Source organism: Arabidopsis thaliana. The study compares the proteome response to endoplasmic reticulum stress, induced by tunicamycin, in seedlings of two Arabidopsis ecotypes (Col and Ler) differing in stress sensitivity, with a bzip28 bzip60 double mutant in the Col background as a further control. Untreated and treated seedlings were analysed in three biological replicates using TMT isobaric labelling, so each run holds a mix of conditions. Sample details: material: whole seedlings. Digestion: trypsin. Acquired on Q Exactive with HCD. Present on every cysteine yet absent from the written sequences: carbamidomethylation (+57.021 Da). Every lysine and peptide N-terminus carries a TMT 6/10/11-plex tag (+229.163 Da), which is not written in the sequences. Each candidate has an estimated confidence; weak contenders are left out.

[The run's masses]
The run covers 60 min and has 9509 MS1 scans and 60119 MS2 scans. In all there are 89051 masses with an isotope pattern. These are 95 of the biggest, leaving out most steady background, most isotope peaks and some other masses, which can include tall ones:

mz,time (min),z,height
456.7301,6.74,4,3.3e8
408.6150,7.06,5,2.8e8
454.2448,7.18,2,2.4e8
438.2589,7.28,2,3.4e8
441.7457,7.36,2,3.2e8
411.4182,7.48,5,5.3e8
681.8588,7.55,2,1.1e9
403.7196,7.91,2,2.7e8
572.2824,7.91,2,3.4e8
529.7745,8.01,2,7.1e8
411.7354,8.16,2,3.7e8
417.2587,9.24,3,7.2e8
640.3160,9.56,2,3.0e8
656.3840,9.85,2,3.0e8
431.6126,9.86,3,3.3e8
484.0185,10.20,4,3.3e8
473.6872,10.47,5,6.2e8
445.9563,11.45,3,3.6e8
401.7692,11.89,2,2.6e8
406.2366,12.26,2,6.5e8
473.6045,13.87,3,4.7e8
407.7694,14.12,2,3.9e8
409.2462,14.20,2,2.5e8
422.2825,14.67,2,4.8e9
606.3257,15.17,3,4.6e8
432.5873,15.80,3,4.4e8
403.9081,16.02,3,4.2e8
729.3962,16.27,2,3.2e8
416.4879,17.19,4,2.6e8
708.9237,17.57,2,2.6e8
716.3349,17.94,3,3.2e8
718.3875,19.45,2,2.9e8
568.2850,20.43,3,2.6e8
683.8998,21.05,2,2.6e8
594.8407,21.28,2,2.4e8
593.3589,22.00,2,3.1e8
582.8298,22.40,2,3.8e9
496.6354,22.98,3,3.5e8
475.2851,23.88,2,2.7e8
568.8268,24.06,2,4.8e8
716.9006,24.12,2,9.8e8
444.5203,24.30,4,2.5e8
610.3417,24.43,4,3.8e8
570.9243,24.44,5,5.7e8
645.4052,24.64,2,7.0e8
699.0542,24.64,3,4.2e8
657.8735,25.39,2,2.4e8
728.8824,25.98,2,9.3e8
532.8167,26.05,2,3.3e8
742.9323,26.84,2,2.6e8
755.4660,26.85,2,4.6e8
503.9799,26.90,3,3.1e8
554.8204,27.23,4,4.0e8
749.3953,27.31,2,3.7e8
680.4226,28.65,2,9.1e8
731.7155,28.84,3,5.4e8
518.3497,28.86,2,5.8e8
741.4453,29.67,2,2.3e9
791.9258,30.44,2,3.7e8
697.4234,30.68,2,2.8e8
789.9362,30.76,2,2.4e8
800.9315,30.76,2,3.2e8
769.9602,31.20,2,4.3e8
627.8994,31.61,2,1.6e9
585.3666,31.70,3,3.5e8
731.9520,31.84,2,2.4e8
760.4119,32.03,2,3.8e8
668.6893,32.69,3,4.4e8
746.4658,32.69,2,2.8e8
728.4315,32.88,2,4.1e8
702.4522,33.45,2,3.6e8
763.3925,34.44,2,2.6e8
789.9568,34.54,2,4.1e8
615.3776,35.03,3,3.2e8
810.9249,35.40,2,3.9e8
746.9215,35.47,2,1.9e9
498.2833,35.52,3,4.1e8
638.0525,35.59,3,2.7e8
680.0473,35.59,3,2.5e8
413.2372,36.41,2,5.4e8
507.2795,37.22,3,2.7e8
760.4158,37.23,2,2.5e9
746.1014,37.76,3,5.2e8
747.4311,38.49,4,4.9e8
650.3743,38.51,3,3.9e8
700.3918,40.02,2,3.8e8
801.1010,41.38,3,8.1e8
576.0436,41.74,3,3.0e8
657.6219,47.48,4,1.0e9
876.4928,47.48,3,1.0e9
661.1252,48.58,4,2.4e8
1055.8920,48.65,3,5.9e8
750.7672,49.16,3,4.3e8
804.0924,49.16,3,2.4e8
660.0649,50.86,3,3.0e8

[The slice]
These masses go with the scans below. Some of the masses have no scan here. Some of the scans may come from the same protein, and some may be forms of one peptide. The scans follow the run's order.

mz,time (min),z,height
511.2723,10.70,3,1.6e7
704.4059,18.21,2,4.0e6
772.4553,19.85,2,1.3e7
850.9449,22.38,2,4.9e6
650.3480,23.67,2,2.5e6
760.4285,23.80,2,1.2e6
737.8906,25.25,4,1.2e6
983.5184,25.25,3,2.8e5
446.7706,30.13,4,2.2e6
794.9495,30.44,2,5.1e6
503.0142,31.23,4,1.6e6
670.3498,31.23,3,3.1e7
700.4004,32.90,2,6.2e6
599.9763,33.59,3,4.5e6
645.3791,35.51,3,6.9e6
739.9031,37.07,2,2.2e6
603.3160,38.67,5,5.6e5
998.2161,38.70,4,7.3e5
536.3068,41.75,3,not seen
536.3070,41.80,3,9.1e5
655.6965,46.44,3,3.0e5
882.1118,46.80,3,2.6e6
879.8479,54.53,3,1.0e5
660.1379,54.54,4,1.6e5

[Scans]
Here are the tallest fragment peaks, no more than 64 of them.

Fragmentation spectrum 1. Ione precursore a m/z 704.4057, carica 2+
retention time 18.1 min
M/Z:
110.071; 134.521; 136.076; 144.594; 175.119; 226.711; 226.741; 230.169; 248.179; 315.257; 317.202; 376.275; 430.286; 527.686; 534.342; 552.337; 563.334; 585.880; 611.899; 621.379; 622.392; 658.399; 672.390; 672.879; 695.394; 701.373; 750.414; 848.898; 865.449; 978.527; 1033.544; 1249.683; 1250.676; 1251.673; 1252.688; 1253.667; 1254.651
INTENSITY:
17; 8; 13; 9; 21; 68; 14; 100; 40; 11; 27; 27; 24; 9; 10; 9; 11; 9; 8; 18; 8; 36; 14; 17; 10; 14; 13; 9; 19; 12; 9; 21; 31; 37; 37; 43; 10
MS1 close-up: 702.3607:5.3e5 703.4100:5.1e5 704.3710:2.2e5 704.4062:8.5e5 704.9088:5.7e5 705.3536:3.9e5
Likeliest peptide: SLIDESTGK
Match confidence: 99%
Also possible: none
Annotation: 230.17 is cleaved tag; 317.20 is b(1); 376.28 is y(1); 430.29 is b(2); 534.34 is y(3); 621.38 is y(4); 622.39 is y(4) isotope; 658.40 is b(4); 695.39 is prec-H2O^2+; 750.41 is y(5); 865.45 is y(6); 978.53 is y(7)

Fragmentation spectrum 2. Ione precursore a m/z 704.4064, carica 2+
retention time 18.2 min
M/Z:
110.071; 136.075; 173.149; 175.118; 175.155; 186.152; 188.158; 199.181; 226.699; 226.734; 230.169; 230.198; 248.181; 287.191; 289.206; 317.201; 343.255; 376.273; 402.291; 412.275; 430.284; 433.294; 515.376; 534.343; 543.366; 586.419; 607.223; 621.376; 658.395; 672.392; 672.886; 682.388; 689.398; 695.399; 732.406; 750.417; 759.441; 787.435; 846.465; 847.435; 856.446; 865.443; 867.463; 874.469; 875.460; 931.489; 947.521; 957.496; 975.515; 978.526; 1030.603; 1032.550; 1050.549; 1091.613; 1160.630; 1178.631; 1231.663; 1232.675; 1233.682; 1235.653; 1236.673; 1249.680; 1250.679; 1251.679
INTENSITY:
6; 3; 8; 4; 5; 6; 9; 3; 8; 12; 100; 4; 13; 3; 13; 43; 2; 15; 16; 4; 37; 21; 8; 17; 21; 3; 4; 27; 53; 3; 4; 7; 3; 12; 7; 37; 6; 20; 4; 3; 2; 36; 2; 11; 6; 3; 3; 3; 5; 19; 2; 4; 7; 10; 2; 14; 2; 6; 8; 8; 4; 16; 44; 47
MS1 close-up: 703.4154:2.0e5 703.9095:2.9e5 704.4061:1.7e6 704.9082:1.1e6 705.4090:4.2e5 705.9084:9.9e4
Same precursor as scan 1 and at about the same time. Shared peaks include scan 1's b(2), b(4), y(1), y(3), y(4), y(5), y(6) and y(7).
Likeliest peptide: SLIDESTGK
Match confidence: 99%
Also possible: none
Annotation: 230.17 is cleaved tag; 289.21 is a(1); 317.20 is b(1); 376.27 is y(1); 402.29 is a(2); 412.28 is b(2)-H2O; 430.28 is b(2); 433.29 is y(2); 515.38 is a(3); 534.34 is y(3); 543.37 is b(3); 621.38 is y(4); 658.40 is b(4); 695.40 is prec-H2O^2+; 732.41 is y(5)-H2O; 750.42 is y(5); 759.44 is a(5); 787.44 is b(5); 846.47 is a(6); 847.44 is y(6)-H2O; 865.44 is y(6); 874.47 is b(6); 875.46 is b(6) isotope; 947.52 is a(7); 957.50 is b(7)-H2O; 975.52 is b(7); 978.53 is y(7); 1091.61 is y(8)

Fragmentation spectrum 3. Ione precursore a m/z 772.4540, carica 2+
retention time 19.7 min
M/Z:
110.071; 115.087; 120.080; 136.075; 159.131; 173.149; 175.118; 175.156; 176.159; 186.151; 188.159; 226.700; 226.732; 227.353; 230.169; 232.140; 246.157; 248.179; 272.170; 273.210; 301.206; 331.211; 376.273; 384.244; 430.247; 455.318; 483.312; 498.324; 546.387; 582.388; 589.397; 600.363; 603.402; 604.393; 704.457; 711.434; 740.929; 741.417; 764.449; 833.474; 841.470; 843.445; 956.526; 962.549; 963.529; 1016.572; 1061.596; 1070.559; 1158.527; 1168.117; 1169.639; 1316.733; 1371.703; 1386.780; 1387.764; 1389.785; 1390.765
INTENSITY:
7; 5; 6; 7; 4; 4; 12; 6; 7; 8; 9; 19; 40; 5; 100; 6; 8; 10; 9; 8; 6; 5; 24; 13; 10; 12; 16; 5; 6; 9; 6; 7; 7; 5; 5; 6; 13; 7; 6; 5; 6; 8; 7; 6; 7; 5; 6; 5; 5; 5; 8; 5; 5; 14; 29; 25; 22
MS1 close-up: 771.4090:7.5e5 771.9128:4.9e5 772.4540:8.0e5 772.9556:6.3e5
Likeliest peptide: not identified

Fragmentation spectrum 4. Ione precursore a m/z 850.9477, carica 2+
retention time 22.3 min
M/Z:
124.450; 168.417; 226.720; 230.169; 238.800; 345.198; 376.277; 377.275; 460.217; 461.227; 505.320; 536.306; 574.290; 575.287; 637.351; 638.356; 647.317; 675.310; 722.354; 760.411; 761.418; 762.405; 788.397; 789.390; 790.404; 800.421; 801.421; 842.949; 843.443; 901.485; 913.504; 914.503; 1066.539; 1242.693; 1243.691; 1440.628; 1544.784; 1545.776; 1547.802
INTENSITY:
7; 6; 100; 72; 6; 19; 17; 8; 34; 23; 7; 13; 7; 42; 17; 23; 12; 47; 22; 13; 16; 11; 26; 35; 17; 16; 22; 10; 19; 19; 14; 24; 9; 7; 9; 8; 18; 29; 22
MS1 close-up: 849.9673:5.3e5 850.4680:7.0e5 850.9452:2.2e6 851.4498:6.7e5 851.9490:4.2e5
Likeliest peptide: DDTNILYTCK
Match confidence: 99%
Also possible: none
Annotation: 230.17 is cleaved tag; 345.20 is b(1); 376.28 is y(1); 377.28 is y(1) isotope; 460.22 is b(2); 461.23 is b(2) isotope; 536.31 is y(2); 637.35 is y(3); 647.32 is a(4); 675.31 is b(4); 760.41 is a(5); 788.40 is b(5); 800.42 is y(4); 901.49 is b(6); 913.50 is y(5)

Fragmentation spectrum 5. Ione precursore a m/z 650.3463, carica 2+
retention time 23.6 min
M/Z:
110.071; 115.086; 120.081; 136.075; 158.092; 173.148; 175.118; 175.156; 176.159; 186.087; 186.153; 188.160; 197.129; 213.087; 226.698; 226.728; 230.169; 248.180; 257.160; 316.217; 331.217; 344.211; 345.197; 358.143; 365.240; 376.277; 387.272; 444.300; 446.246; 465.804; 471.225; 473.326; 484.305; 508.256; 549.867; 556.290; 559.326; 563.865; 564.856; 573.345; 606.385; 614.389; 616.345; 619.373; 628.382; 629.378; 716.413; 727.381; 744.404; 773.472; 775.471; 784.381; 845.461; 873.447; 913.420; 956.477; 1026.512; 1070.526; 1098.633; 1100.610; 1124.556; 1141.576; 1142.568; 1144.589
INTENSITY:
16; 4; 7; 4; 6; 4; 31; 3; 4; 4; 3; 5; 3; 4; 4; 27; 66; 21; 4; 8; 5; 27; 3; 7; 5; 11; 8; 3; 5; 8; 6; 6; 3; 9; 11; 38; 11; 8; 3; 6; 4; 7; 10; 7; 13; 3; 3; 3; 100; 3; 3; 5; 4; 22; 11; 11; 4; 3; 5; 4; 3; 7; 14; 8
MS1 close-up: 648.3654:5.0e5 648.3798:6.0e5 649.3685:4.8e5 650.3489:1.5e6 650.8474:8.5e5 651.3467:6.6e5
Likeliest peptide: NPDPMELVR
Match confidence: 99%
Also possible: none
Annotation: 158.09 is y(1)-NH3; 175.12 is y(1); 230.17 is cleaved tag; 257.16 is y(2)-NH3; 316.22 is a(1); 344.21 is b(1); 358.14 is internal PME; 387.27 is y(3); 471.23 is internal PMEL; 556.29 is b(3); 727.38 is y(6)-NH3; 744.40 is y(6); 784.38 is b(5); 913.42 is b(6); 956.48 is y(8); 1026.51 is b(7)

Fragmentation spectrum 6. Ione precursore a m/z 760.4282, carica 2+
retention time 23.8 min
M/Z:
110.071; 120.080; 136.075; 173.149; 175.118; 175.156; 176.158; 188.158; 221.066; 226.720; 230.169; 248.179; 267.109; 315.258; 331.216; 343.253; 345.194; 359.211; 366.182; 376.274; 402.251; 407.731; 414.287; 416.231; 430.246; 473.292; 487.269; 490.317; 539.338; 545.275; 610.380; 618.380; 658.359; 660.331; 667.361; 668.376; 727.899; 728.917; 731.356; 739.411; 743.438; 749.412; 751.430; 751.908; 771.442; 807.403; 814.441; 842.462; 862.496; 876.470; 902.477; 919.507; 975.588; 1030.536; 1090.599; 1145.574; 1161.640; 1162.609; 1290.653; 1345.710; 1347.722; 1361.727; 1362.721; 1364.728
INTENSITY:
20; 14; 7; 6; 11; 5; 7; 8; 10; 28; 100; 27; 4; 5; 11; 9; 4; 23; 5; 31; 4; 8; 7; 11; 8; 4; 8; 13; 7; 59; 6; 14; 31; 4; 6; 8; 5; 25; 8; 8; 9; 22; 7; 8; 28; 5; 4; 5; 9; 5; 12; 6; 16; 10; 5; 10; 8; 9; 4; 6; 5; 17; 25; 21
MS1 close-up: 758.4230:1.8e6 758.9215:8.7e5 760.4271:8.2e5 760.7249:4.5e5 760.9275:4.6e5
Likeliest peptide: EADLLMQNK
Match confidence: 99%
Also possible: none
Annotation: 230.17 is cleaved tag; 331.22 is a(1); 359.21 is b(1); 376.27 is y(1); 402.25 is a(2); 430.25 is b(2); 473.29 is y(2)-NH3; 490.32 is y(2); 545.28 is b(3); 618.38 is y(3); 658.36 is b(4); 743.44 is a(5); 749.41 is y(4); 751.43 is prec-H2O^2+; 751.91 is prec-NH3^2+; 771.44 is b(5); 862.50 is y(5); 902.48 is b(6); 975.59 is y(6); 1030.54 is b(7); 1090.60 is y(7); 1161.64 is y(8)

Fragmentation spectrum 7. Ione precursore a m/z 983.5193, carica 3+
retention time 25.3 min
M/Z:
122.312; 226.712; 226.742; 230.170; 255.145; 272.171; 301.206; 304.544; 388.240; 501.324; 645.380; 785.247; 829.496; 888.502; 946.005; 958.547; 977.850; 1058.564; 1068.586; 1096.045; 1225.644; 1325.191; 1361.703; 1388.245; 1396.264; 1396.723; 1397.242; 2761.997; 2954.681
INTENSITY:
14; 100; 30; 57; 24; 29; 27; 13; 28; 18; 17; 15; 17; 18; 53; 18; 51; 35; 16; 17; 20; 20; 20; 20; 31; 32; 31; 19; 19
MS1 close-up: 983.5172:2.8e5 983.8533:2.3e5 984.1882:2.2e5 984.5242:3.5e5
Likeliest peptide: ASIGSLAETTKEEDTAAQNTSLPR
Match confidence: 90%
Also possible: none
Annotation: 230.17 is cleaved tag; 255.15 is y(2)-NH3; 272.17 is y(2); 301.21 is b(1); 388.24 is b(2); 501.32 is b(3); 645.38 is b(5); 829.50 is b(7); 888.50 is b(13)^2+; 946.01 is b(14)^2+; 958.55 is b(8); 977.85 is prec-NH3^3+; 1058.56 is y(10); 1096.05 is y(18)^2+

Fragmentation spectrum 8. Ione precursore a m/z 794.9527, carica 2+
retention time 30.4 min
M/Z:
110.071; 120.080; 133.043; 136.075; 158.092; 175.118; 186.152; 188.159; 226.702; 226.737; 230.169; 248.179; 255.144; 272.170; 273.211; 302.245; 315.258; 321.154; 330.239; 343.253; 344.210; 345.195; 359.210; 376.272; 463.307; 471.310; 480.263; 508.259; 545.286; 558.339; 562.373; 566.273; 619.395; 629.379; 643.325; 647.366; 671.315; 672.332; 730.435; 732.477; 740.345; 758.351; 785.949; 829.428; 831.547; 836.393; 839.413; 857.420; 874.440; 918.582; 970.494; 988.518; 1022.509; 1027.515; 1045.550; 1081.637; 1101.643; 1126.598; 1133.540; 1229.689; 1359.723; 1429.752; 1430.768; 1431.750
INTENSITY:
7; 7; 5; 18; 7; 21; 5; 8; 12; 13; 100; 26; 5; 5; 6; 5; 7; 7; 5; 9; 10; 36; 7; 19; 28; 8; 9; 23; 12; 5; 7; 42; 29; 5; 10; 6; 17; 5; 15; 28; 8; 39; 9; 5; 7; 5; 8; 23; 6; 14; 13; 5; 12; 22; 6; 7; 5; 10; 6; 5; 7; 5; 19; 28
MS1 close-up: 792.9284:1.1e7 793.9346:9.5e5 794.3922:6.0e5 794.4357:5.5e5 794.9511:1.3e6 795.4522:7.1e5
Likeliest peptide: DYYSVLGVSK
Match confidence: 99%
Also possible: none
Annotation: 136.08 is immonium Y; 230.17 is cleaved tag; 345.20 is b(1); 376.27 is y(1); 463.31 is y(2); 480.26 is a(2); 508.26 is b(2); 562.37 is y(3); 619.40 is y(4); 643.33 is a(3); 671.32 is b(3); 732.48 is y(5); 740.35 is b(4)-H2O; 758.35 is b(4); 785.95 is prec-H2O^2+; 829.43 is a(5); 831.55 is y(6); 839.41 is b(5)-H2O; 857.42 is b(5); 918.58 is y(7); 970.49 is b(6); 1027.52 is b(7); 1081.64 is y(8); 1126.60 is b(8)

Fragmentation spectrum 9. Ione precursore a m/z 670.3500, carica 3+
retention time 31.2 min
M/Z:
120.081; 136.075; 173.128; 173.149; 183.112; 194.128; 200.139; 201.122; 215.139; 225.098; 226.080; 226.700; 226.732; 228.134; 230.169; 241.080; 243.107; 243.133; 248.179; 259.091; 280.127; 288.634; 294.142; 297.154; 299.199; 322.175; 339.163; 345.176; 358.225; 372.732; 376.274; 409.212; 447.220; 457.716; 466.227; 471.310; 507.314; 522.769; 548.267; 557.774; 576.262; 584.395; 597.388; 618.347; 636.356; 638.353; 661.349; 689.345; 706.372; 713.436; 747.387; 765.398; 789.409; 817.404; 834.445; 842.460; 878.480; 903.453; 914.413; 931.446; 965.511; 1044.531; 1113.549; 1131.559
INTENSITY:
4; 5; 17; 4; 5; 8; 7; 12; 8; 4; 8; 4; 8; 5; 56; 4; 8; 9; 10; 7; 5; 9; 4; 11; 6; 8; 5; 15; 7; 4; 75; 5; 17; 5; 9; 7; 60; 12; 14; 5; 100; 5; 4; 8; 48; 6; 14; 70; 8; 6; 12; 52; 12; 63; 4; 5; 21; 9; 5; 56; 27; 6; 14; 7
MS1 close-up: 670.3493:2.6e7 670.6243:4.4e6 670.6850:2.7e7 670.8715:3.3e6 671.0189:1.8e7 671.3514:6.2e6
Likeliest peptide: GCELQNLSLEEMK
Match confidence: 99%
Also possible: none
Annotation: 173.13 is internal LS-CO; 183.11 is internal LS-H2O; 200.14 is internal NL-CO; 201.12 is internal LS; 215.14 is internal EL-CO; 228.13 is internal NL; 230.17 is cleaved tag; 241.08 is internal EE-H2O; 243.11 is internal QN; 243.13 is internal EL; 259.09 is internal EE; 376.27 is y(1); 447.22 is b(2); 507.31 is y(2); 548.27 is a(3); 576.26 is b(3); 618.35 is y(3)-H2O; 636.36 is y(3); 661.35 is a(4); 689.35 is b(4); 747.39 is y(4)-H2O; 765.40 is y(4); 789.41 is a(5); 817.40 is b(5); 878.48 is y(5); 903.45 is a(6); 914.41 is b(6)-NH3; 931.45 is b(6); 965.51 is y(6); 1044.53 is b(7); 1113.55 is b(8)-H2O; 1131.56 is b(8)

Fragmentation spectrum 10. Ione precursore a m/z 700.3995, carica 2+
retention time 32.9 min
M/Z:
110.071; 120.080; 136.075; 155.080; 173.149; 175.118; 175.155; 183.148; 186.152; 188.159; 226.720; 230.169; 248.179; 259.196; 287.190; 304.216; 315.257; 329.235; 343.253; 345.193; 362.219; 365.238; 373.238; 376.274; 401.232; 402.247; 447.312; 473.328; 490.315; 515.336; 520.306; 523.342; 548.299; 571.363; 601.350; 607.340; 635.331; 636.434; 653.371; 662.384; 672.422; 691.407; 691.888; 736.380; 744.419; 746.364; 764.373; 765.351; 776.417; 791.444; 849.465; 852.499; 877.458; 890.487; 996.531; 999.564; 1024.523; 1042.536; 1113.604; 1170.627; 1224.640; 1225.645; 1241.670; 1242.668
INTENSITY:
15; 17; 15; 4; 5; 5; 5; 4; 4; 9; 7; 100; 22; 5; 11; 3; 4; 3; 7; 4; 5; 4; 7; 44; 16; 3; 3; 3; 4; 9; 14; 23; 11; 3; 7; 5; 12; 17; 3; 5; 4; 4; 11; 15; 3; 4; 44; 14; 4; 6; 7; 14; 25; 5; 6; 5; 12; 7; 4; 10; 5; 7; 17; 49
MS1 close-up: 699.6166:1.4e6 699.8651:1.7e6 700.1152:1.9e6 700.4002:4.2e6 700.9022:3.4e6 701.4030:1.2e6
Likeliest peptide: GNFSELFK
Match confidence: 99%
Also possible: none
Annotation: 120.08 is immonium F; 230.17 is cleaved tag; 259.20 is a(1); 287.19 is b(1); 373.24 is a(2); 376.27 is y(1); 401.23 is b(2); 520.31 is a(3); 523.34 is y(2); 548.30 is b(3); 607.34 is a(4); 635.33 is b(4); 691.89 is prec-NH3^2+; 736.38 is a(5); 746.36 is b(5)-H2O; 764.37 is b(5); 849.47 is a(6); 852.50 is y(5); 877.46 is b(6); 996.53 is a(7); 999.56 is y(6); 1024.52 is b(7); 1113.60 is y(7)

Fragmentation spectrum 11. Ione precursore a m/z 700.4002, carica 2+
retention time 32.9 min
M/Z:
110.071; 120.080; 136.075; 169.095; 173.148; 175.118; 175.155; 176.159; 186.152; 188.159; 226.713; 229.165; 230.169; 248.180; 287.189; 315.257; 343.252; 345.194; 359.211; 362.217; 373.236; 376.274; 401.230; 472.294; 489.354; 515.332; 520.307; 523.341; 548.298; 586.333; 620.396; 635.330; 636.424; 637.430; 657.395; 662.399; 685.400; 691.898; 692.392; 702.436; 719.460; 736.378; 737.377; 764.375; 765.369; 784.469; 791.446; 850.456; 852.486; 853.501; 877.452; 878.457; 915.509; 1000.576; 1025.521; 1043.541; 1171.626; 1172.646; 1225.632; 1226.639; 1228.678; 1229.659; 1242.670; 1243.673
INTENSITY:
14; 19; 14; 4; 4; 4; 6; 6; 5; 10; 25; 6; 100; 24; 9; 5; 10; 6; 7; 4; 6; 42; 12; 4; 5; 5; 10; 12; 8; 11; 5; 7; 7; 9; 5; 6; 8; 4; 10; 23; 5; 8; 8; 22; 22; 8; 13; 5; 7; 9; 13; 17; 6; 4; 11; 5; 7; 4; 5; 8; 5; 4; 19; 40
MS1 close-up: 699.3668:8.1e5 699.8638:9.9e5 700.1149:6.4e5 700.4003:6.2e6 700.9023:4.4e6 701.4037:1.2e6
The same precursor as scan 10 and at about the same time. Recurring here: scan 10's b(2), b(3), b(4), b(5), b(6), y(1), y(2) and y(5).
Likeliest peptide: GNFSELFK
Match confidence: 99%
Also possible: none
Annotation: 120.08 is immonium F; 230.17 is cleaved tag; 287.19 is b(1); 373.24 is a(2); 376.27 is y(1); 401.23 is b(2); 520.31 is a(3); 523.34 is y(2); 548.30 is b(3); 635.33 is b(4); 636.42 is y(3); 736.38 is a(5); 764.38 is b(5); 765.37 is b(5) isotope; 852.49 is y(5); 877.45 is b(6)

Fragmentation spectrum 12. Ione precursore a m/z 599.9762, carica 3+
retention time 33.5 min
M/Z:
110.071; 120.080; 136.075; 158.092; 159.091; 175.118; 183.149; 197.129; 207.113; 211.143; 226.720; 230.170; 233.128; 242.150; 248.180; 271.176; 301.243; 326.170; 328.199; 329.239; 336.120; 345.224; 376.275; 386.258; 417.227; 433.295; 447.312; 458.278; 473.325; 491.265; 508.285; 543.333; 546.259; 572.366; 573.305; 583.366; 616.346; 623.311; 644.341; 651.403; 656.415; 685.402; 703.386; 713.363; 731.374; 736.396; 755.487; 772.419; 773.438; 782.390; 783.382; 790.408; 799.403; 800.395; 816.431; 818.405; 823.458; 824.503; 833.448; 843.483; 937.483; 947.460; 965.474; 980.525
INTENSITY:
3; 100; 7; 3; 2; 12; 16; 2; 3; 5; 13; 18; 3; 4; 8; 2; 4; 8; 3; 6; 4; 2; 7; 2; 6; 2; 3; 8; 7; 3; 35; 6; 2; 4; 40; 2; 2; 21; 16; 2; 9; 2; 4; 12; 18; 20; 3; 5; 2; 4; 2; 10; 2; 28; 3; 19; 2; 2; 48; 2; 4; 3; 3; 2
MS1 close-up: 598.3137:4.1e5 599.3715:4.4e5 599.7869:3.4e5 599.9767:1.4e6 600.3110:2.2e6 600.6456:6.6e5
Likeliest peptide: VEDASSFPLDYGIR
Match confidence: 99%
Also possible: none
Annotation: 120.08 is immonium F; 136.08 is immonium Y; 158.09 is y(1)-NH3; 175.12 is y(1); 183.15 is internal PL-CO; 211.14 is internal PL; 230.17 is cleaved tag; 271.18 is y(2)-NH3; 301.24 is a(1); 326.17 is internal PLD; 328.20 is y(3)-NH3; 329.24 is b(1); 336.12 is internal DYG; 345.22 is y(3); 417.23 is y(7)^2+; 458.28 is b(2); 508.29 is y(4); 546.26 is internal PLDYG; 573.31 is b(3); 616.35 is a(4); 623.31 is y(5); 644.34 is b(4); 703.39 is a(5); 713.36 is b(5)-H2O; 731.37 is b(5); 736.40 is y(6); 790.41 is a(6); 800.40 is b(6)-H2O; 818.41 is b(6); 833.45 is y(7); 937.48 is a(7); 947.46 is b(7)-H2O; 965.47 is b(7); 980.53 is y(8)

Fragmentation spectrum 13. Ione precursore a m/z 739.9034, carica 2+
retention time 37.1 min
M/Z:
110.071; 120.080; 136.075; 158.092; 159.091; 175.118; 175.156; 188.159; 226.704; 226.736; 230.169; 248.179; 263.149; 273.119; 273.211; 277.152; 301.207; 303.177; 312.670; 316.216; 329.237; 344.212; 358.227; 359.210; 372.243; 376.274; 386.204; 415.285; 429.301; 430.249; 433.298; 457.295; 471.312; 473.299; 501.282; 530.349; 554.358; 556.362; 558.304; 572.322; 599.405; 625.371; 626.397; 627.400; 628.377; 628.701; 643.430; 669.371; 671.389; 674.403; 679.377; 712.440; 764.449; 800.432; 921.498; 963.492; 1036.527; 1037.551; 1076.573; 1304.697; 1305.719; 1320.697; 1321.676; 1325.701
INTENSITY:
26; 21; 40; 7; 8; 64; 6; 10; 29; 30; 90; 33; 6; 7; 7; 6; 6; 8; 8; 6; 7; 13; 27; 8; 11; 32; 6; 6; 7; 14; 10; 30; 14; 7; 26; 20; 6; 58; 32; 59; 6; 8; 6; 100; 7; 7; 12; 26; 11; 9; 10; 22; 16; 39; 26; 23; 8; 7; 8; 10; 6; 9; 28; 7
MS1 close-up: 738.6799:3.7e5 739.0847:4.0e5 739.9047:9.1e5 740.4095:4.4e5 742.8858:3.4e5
Likeliest peptide: NVDLEYLLDR
Match confidence: 99%
Also possible: none
Annotation: 136.08 is immonium Y; 158.09 is y(1)-NH3; 175.12 is y(1); 230.17 is cleaved tag; 273.12 is y(2)-NH3; 316.22 is a(1); 344.21 is b(1); 386.20 is y(3)-NH3; 415.29 is a(2); 558.30 is b(3); 671.39 is b(4); 679.38 is y(5); 800.43 is b(5); 921.50 is y(7); 963.49 is b(6); 1036.53 is y(8); 1076.57 is b(7); 1304.70 is b(9); 1305.72 is b(9) isotope

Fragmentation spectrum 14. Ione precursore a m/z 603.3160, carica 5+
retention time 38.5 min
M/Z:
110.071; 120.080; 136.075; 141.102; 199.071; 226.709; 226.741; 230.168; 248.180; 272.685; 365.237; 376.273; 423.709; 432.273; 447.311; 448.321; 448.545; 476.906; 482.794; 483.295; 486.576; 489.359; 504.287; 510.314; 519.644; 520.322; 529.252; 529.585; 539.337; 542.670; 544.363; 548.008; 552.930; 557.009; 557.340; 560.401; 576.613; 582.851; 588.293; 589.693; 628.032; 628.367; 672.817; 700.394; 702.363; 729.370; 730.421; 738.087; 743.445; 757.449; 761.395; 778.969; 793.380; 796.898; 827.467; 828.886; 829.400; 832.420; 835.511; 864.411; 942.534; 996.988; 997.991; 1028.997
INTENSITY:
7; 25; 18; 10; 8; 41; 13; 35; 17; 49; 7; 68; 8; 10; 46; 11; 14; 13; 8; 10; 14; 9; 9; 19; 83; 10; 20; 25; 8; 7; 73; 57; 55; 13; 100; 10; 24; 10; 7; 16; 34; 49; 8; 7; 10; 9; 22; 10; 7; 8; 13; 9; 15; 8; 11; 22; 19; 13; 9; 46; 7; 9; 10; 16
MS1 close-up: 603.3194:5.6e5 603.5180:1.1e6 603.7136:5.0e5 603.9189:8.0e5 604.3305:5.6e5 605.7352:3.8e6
Likeliest peptide: TDREDVHM(ox)NIEAALTDLIGEPAK
Match confidence: 99%
Also possible: none
Annotation: 110.07 is immonium H; 230.17 is cleaved tag; 272.69 is y(3)^2+; 376.27 is y(1); 423.71 is b(5)^2+; 447.31 is y(2); 448.32 is y(2) isotope; 448.55 is b(9)^3+; 529.25 is b(11)^3+; 529.59 is b(11)^3+ isotope; 544.36 is y(3); 552.93 is b(12)^3+; 576.61 is b(13)^3+; 730.42 is y(5); 761.40 is y(19)^3+; 793.38 is b(11)^2+; 828.89 is b(12)^2+; 829.40 is b(5)-NH3; 864.41 is b(13)^2+; 1029.00 is b(16)^2+

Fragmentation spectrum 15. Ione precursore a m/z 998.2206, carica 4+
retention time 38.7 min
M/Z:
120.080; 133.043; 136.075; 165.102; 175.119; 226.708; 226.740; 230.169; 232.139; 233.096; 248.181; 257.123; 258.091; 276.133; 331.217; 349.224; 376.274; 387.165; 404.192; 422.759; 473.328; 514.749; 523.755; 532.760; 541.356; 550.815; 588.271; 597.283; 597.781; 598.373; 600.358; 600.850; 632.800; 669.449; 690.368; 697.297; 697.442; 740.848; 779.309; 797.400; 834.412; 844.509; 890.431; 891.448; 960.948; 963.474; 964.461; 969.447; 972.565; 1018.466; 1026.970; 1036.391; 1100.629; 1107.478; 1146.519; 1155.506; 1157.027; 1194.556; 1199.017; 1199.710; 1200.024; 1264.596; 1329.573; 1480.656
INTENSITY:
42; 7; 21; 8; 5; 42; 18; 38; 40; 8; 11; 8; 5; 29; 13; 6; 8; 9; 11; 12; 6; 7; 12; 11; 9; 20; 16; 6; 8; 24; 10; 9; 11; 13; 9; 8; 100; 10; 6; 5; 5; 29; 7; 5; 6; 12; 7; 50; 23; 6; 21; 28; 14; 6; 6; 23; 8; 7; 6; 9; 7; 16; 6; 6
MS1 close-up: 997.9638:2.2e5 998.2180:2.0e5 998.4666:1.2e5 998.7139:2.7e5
Likeliest peptide: TPLGVFQQVMTCSPCN(deam)GTGEISKPCGACSGDGR at M+2
Match confidence: 90%
Also possible: none
Annotation: 120.08 is immonium F; 133.04 is immonium C(cam); 175.12 is y(1); 230.17 is cleaved tag; 232.14 is y(2); 233.10 is internal MT; 257.12 is internal QQ; 258.09 is internal PC; 276.13 is internal FQ; 331.22 is b(1); 387.17 is y(4)-NH3; 404.19 is y(4); 541.36 is b(3); 598.37 is b(4); 669.45 is a(5); 697.44 is b(5); 740.85 is y(12)^2+; 779.31 is y(8); 797.40 is y(13)^2+; 844.51 is b(6); 890.43 is y(15)^2+; 960.95 is y(17)-NH3^2+; 969.45 is y(17)^2+; 972.57 is b(7); 1018.47 is y(18)-NH3^2+; 1026.97 is y(18)^2+; 1036.39 is y(10); 1100.63 is b(8); 1146.52 is y(20)-H2O^2+; 1155.51 is y(20)^2+; 1199.02 is y(21)^2+; 1199.71 is b(9); 1329.57 is y(23)^2+; 1480.66 is y(12)

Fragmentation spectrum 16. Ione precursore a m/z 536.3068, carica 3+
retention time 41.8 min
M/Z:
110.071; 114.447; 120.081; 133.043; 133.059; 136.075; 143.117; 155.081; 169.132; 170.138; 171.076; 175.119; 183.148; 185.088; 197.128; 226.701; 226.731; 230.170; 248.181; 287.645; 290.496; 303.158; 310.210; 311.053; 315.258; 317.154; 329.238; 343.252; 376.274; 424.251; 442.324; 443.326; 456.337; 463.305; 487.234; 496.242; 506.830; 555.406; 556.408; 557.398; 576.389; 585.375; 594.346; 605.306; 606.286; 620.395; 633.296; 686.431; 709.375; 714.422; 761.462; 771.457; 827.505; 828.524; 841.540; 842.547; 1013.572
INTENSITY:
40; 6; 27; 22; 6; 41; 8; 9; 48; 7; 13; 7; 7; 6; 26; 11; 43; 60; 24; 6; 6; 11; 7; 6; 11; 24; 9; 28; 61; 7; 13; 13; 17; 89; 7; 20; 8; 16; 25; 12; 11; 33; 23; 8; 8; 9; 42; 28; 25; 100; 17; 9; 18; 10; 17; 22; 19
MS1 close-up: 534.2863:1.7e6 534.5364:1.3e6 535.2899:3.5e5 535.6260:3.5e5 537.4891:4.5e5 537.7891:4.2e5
Likeliest peptide: LIEELADMSK
Match confidence: 99%
Also possible: none
Annotation: 230.17 is cleaved tag; 315.26 is a(1); 343.25 is b(1); 376.27 is y(1); 456.34 is b(2); 463.31 is y(2); 585.38 is b(3); 594.35 is y(3); 686.43 is a(4); 709.38 is y(4); 714.42 is b(4); 827.51 is b(5); 1013.57 is b(7)

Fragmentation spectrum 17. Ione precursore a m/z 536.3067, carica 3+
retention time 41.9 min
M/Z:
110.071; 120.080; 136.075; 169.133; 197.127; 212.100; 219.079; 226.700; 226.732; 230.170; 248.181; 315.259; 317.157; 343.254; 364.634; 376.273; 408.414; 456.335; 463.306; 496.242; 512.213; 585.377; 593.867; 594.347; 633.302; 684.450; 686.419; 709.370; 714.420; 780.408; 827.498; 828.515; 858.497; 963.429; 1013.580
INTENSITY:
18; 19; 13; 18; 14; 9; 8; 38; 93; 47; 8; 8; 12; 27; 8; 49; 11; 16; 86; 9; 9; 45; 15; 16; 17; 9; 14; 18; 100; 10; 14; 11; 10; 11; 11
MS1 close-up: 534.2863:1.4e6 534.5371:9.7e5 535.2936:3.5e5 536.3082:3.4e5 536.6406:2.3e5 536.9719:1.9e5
Same precursor as scan 16 and at about the same time. The peaks in common include that scan's b(3), b(4), b(5), b(7), y(1), y(2), y(3) and y(4).
Likeliest peptide: LIEELADMSK
Match confidence: 99%
Also possible: none
Annotation: 219.08 is internal MS; 230.17 is cleaved tag; 315.26 is a(1); 343.25 is b(1); 376.27 is y(1); 456.34 is b(2); 463.31 is y(2); 585.38 is b(3); 594.35 is y(3); 686.42 is a(4); 709.37 is y(4); 714.42 is b(4); 780.41 is y(5); 827.50 is b(5); 828.52 is b(5) isotope; 1013.58 is b(7)

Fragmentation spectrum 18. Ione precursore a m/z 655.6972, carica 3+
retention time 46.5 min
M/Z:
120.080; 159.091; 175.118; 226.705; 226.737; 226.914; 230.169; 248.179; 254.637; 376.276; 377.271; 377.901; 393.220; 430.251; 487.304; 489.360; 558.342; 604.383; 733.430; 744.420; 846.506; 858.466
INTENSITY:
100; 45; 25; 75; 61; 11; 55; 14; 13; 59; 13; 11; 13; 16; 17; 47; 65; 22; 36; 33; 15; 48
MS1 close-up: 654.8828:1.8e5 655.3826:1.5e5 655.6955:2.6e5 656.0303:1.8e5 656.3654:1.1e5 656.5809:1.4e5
Likeliest peptide: GISAWNFNLEDLK
Match confidence: 99%
Also possible: none
Annotation: 120.08 is immonium F; 159.09 is immonium W; 230.17 is cleaved tag; 376.28 is y(1); 487.30 is b(3); 489.36 is y(2); 558.34 is b(4); 604.38 is y(3); 733.43 is y(4); 744.42 is b(5); 846.51 is y(5); 858.47 is b(6)

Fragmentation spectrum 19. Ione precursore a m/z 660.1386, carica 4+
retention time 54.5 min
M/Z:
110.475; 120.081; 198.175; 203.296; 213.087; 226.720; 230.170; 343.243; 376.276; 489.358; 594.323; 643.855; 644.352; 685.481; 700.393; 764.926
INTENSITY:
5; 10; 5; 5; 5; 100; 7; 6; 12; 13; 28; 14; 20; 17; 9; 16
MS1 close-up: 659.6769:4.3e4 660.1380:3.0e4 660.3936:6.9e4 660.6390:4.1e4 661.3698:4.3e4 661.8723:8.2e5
Likeliest peptide: RGGSPGDLFAVIEVIPDPVLK
Match confidence: 90%
Also possible: none
Annotation: 120.08 is immonium F; 213.09 is internal PD; 230.17 is cleaved tag; 343.24 is y(4)^2+; 376.28 is y(1); 489.36 is y(2); 594.32 is b(10)^2+; 643.86 is b(11)^2+; 644.35 is b(11)^2+ isotope; 685.48 is y(4); 700.39 is b(12)^2+; 764.93 is b(13)^2+

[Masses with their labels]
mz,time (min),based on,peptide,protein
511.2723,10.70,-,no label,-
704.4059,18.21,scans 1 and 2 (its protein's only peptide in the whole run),SLIDESTGK,SBT1.6 (rests on one peptide)
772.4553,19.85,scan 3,no label,-
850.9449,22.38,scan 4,DDTNILYTCK,DJA6
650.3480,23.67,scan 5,NPDPMELVR,At5g10920
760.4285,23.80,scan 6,EADLLMQNK,Protein kinase domain-containing protein (A0A384KAM9)
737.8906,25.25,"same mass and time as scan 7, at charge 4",ASIGSLAETTKEEDTAAQNTSLPR,Protein kinase domain-containing protein (A0A384KAM9)
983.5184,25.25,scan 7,ASIGSLAETTKEEDTAAQNTSLPR,Protein kinase domain-containing protein (A0A384KAM9)
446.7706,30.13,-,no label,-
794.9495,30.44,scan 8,DYYSVLGVSK,DJA6 (or a close relative)
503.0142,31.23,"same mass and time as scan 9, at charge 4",GCELQNLSLEEMK,At5g10920
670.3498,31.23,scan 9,GCELQNLSLEEMK,At5g10920
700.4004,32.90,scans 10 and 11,GNFSELFK,HPD
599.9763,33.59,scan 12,VEDASSFPLDYGIR,HPD
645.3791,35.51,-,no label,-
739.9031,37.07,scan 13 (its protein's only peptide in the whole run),NVDLEYLLDR,ABCD1 (rests on one peptide)
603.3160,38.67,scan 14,TDREDVHM(ox)NIEAALTDLIGEPAK,At5g10920
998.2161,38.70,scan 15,TPLGVFQQVMTCSPCN(deam)GTGEISKPCGACSGDGR at M+2,a variant or close relative of DJA6
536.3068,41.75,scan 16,LIEELADMSK,DJA6
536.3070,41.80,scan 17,LIEELADMSK,DJA6
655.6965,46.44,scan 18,GISAWNFNLEDLK,Protein kinase domain-containing protein (A0A384KAM9)
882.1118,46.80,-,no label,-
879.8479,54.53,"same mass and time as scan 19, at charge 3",RGGSPGDLFAVIEVIPDPVLK,a variant or close relative of DJA6
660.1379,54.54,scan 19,RGGSPGDLFAVIEVIPDPVLK,a variant or close relative of DJA6

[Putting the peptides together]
- Scans 4, 8, 15, 16, 17 and 19: 5 peptides of Chaperone protein dnaJ A6, chloroplastic (DJA6, Q9SJZ7) or of its close relatives.
- Scans 5, 9 and 14: 3 peptides of Argininosuccinate lyase, chloroplastic (At5g10920, Q9LEU8). These scans cover residues 135-157, 341-349 and 455-467 of its 517 residues.
- Scans 6, 7 and 18: 3 peptides of Protein kinase domain-containing protein (At5g14720, A0A384KAM9). These scans cover residues 308-316, 331-343 and 447-470 of its 674 residues.
- Scans 10, 11 and 12: 2 peptides of 4-hydroxyphenylpyruvate dioxygenase (HPD, P93836). These scans cover residues 209-222 and 422-429 of its 445 residues.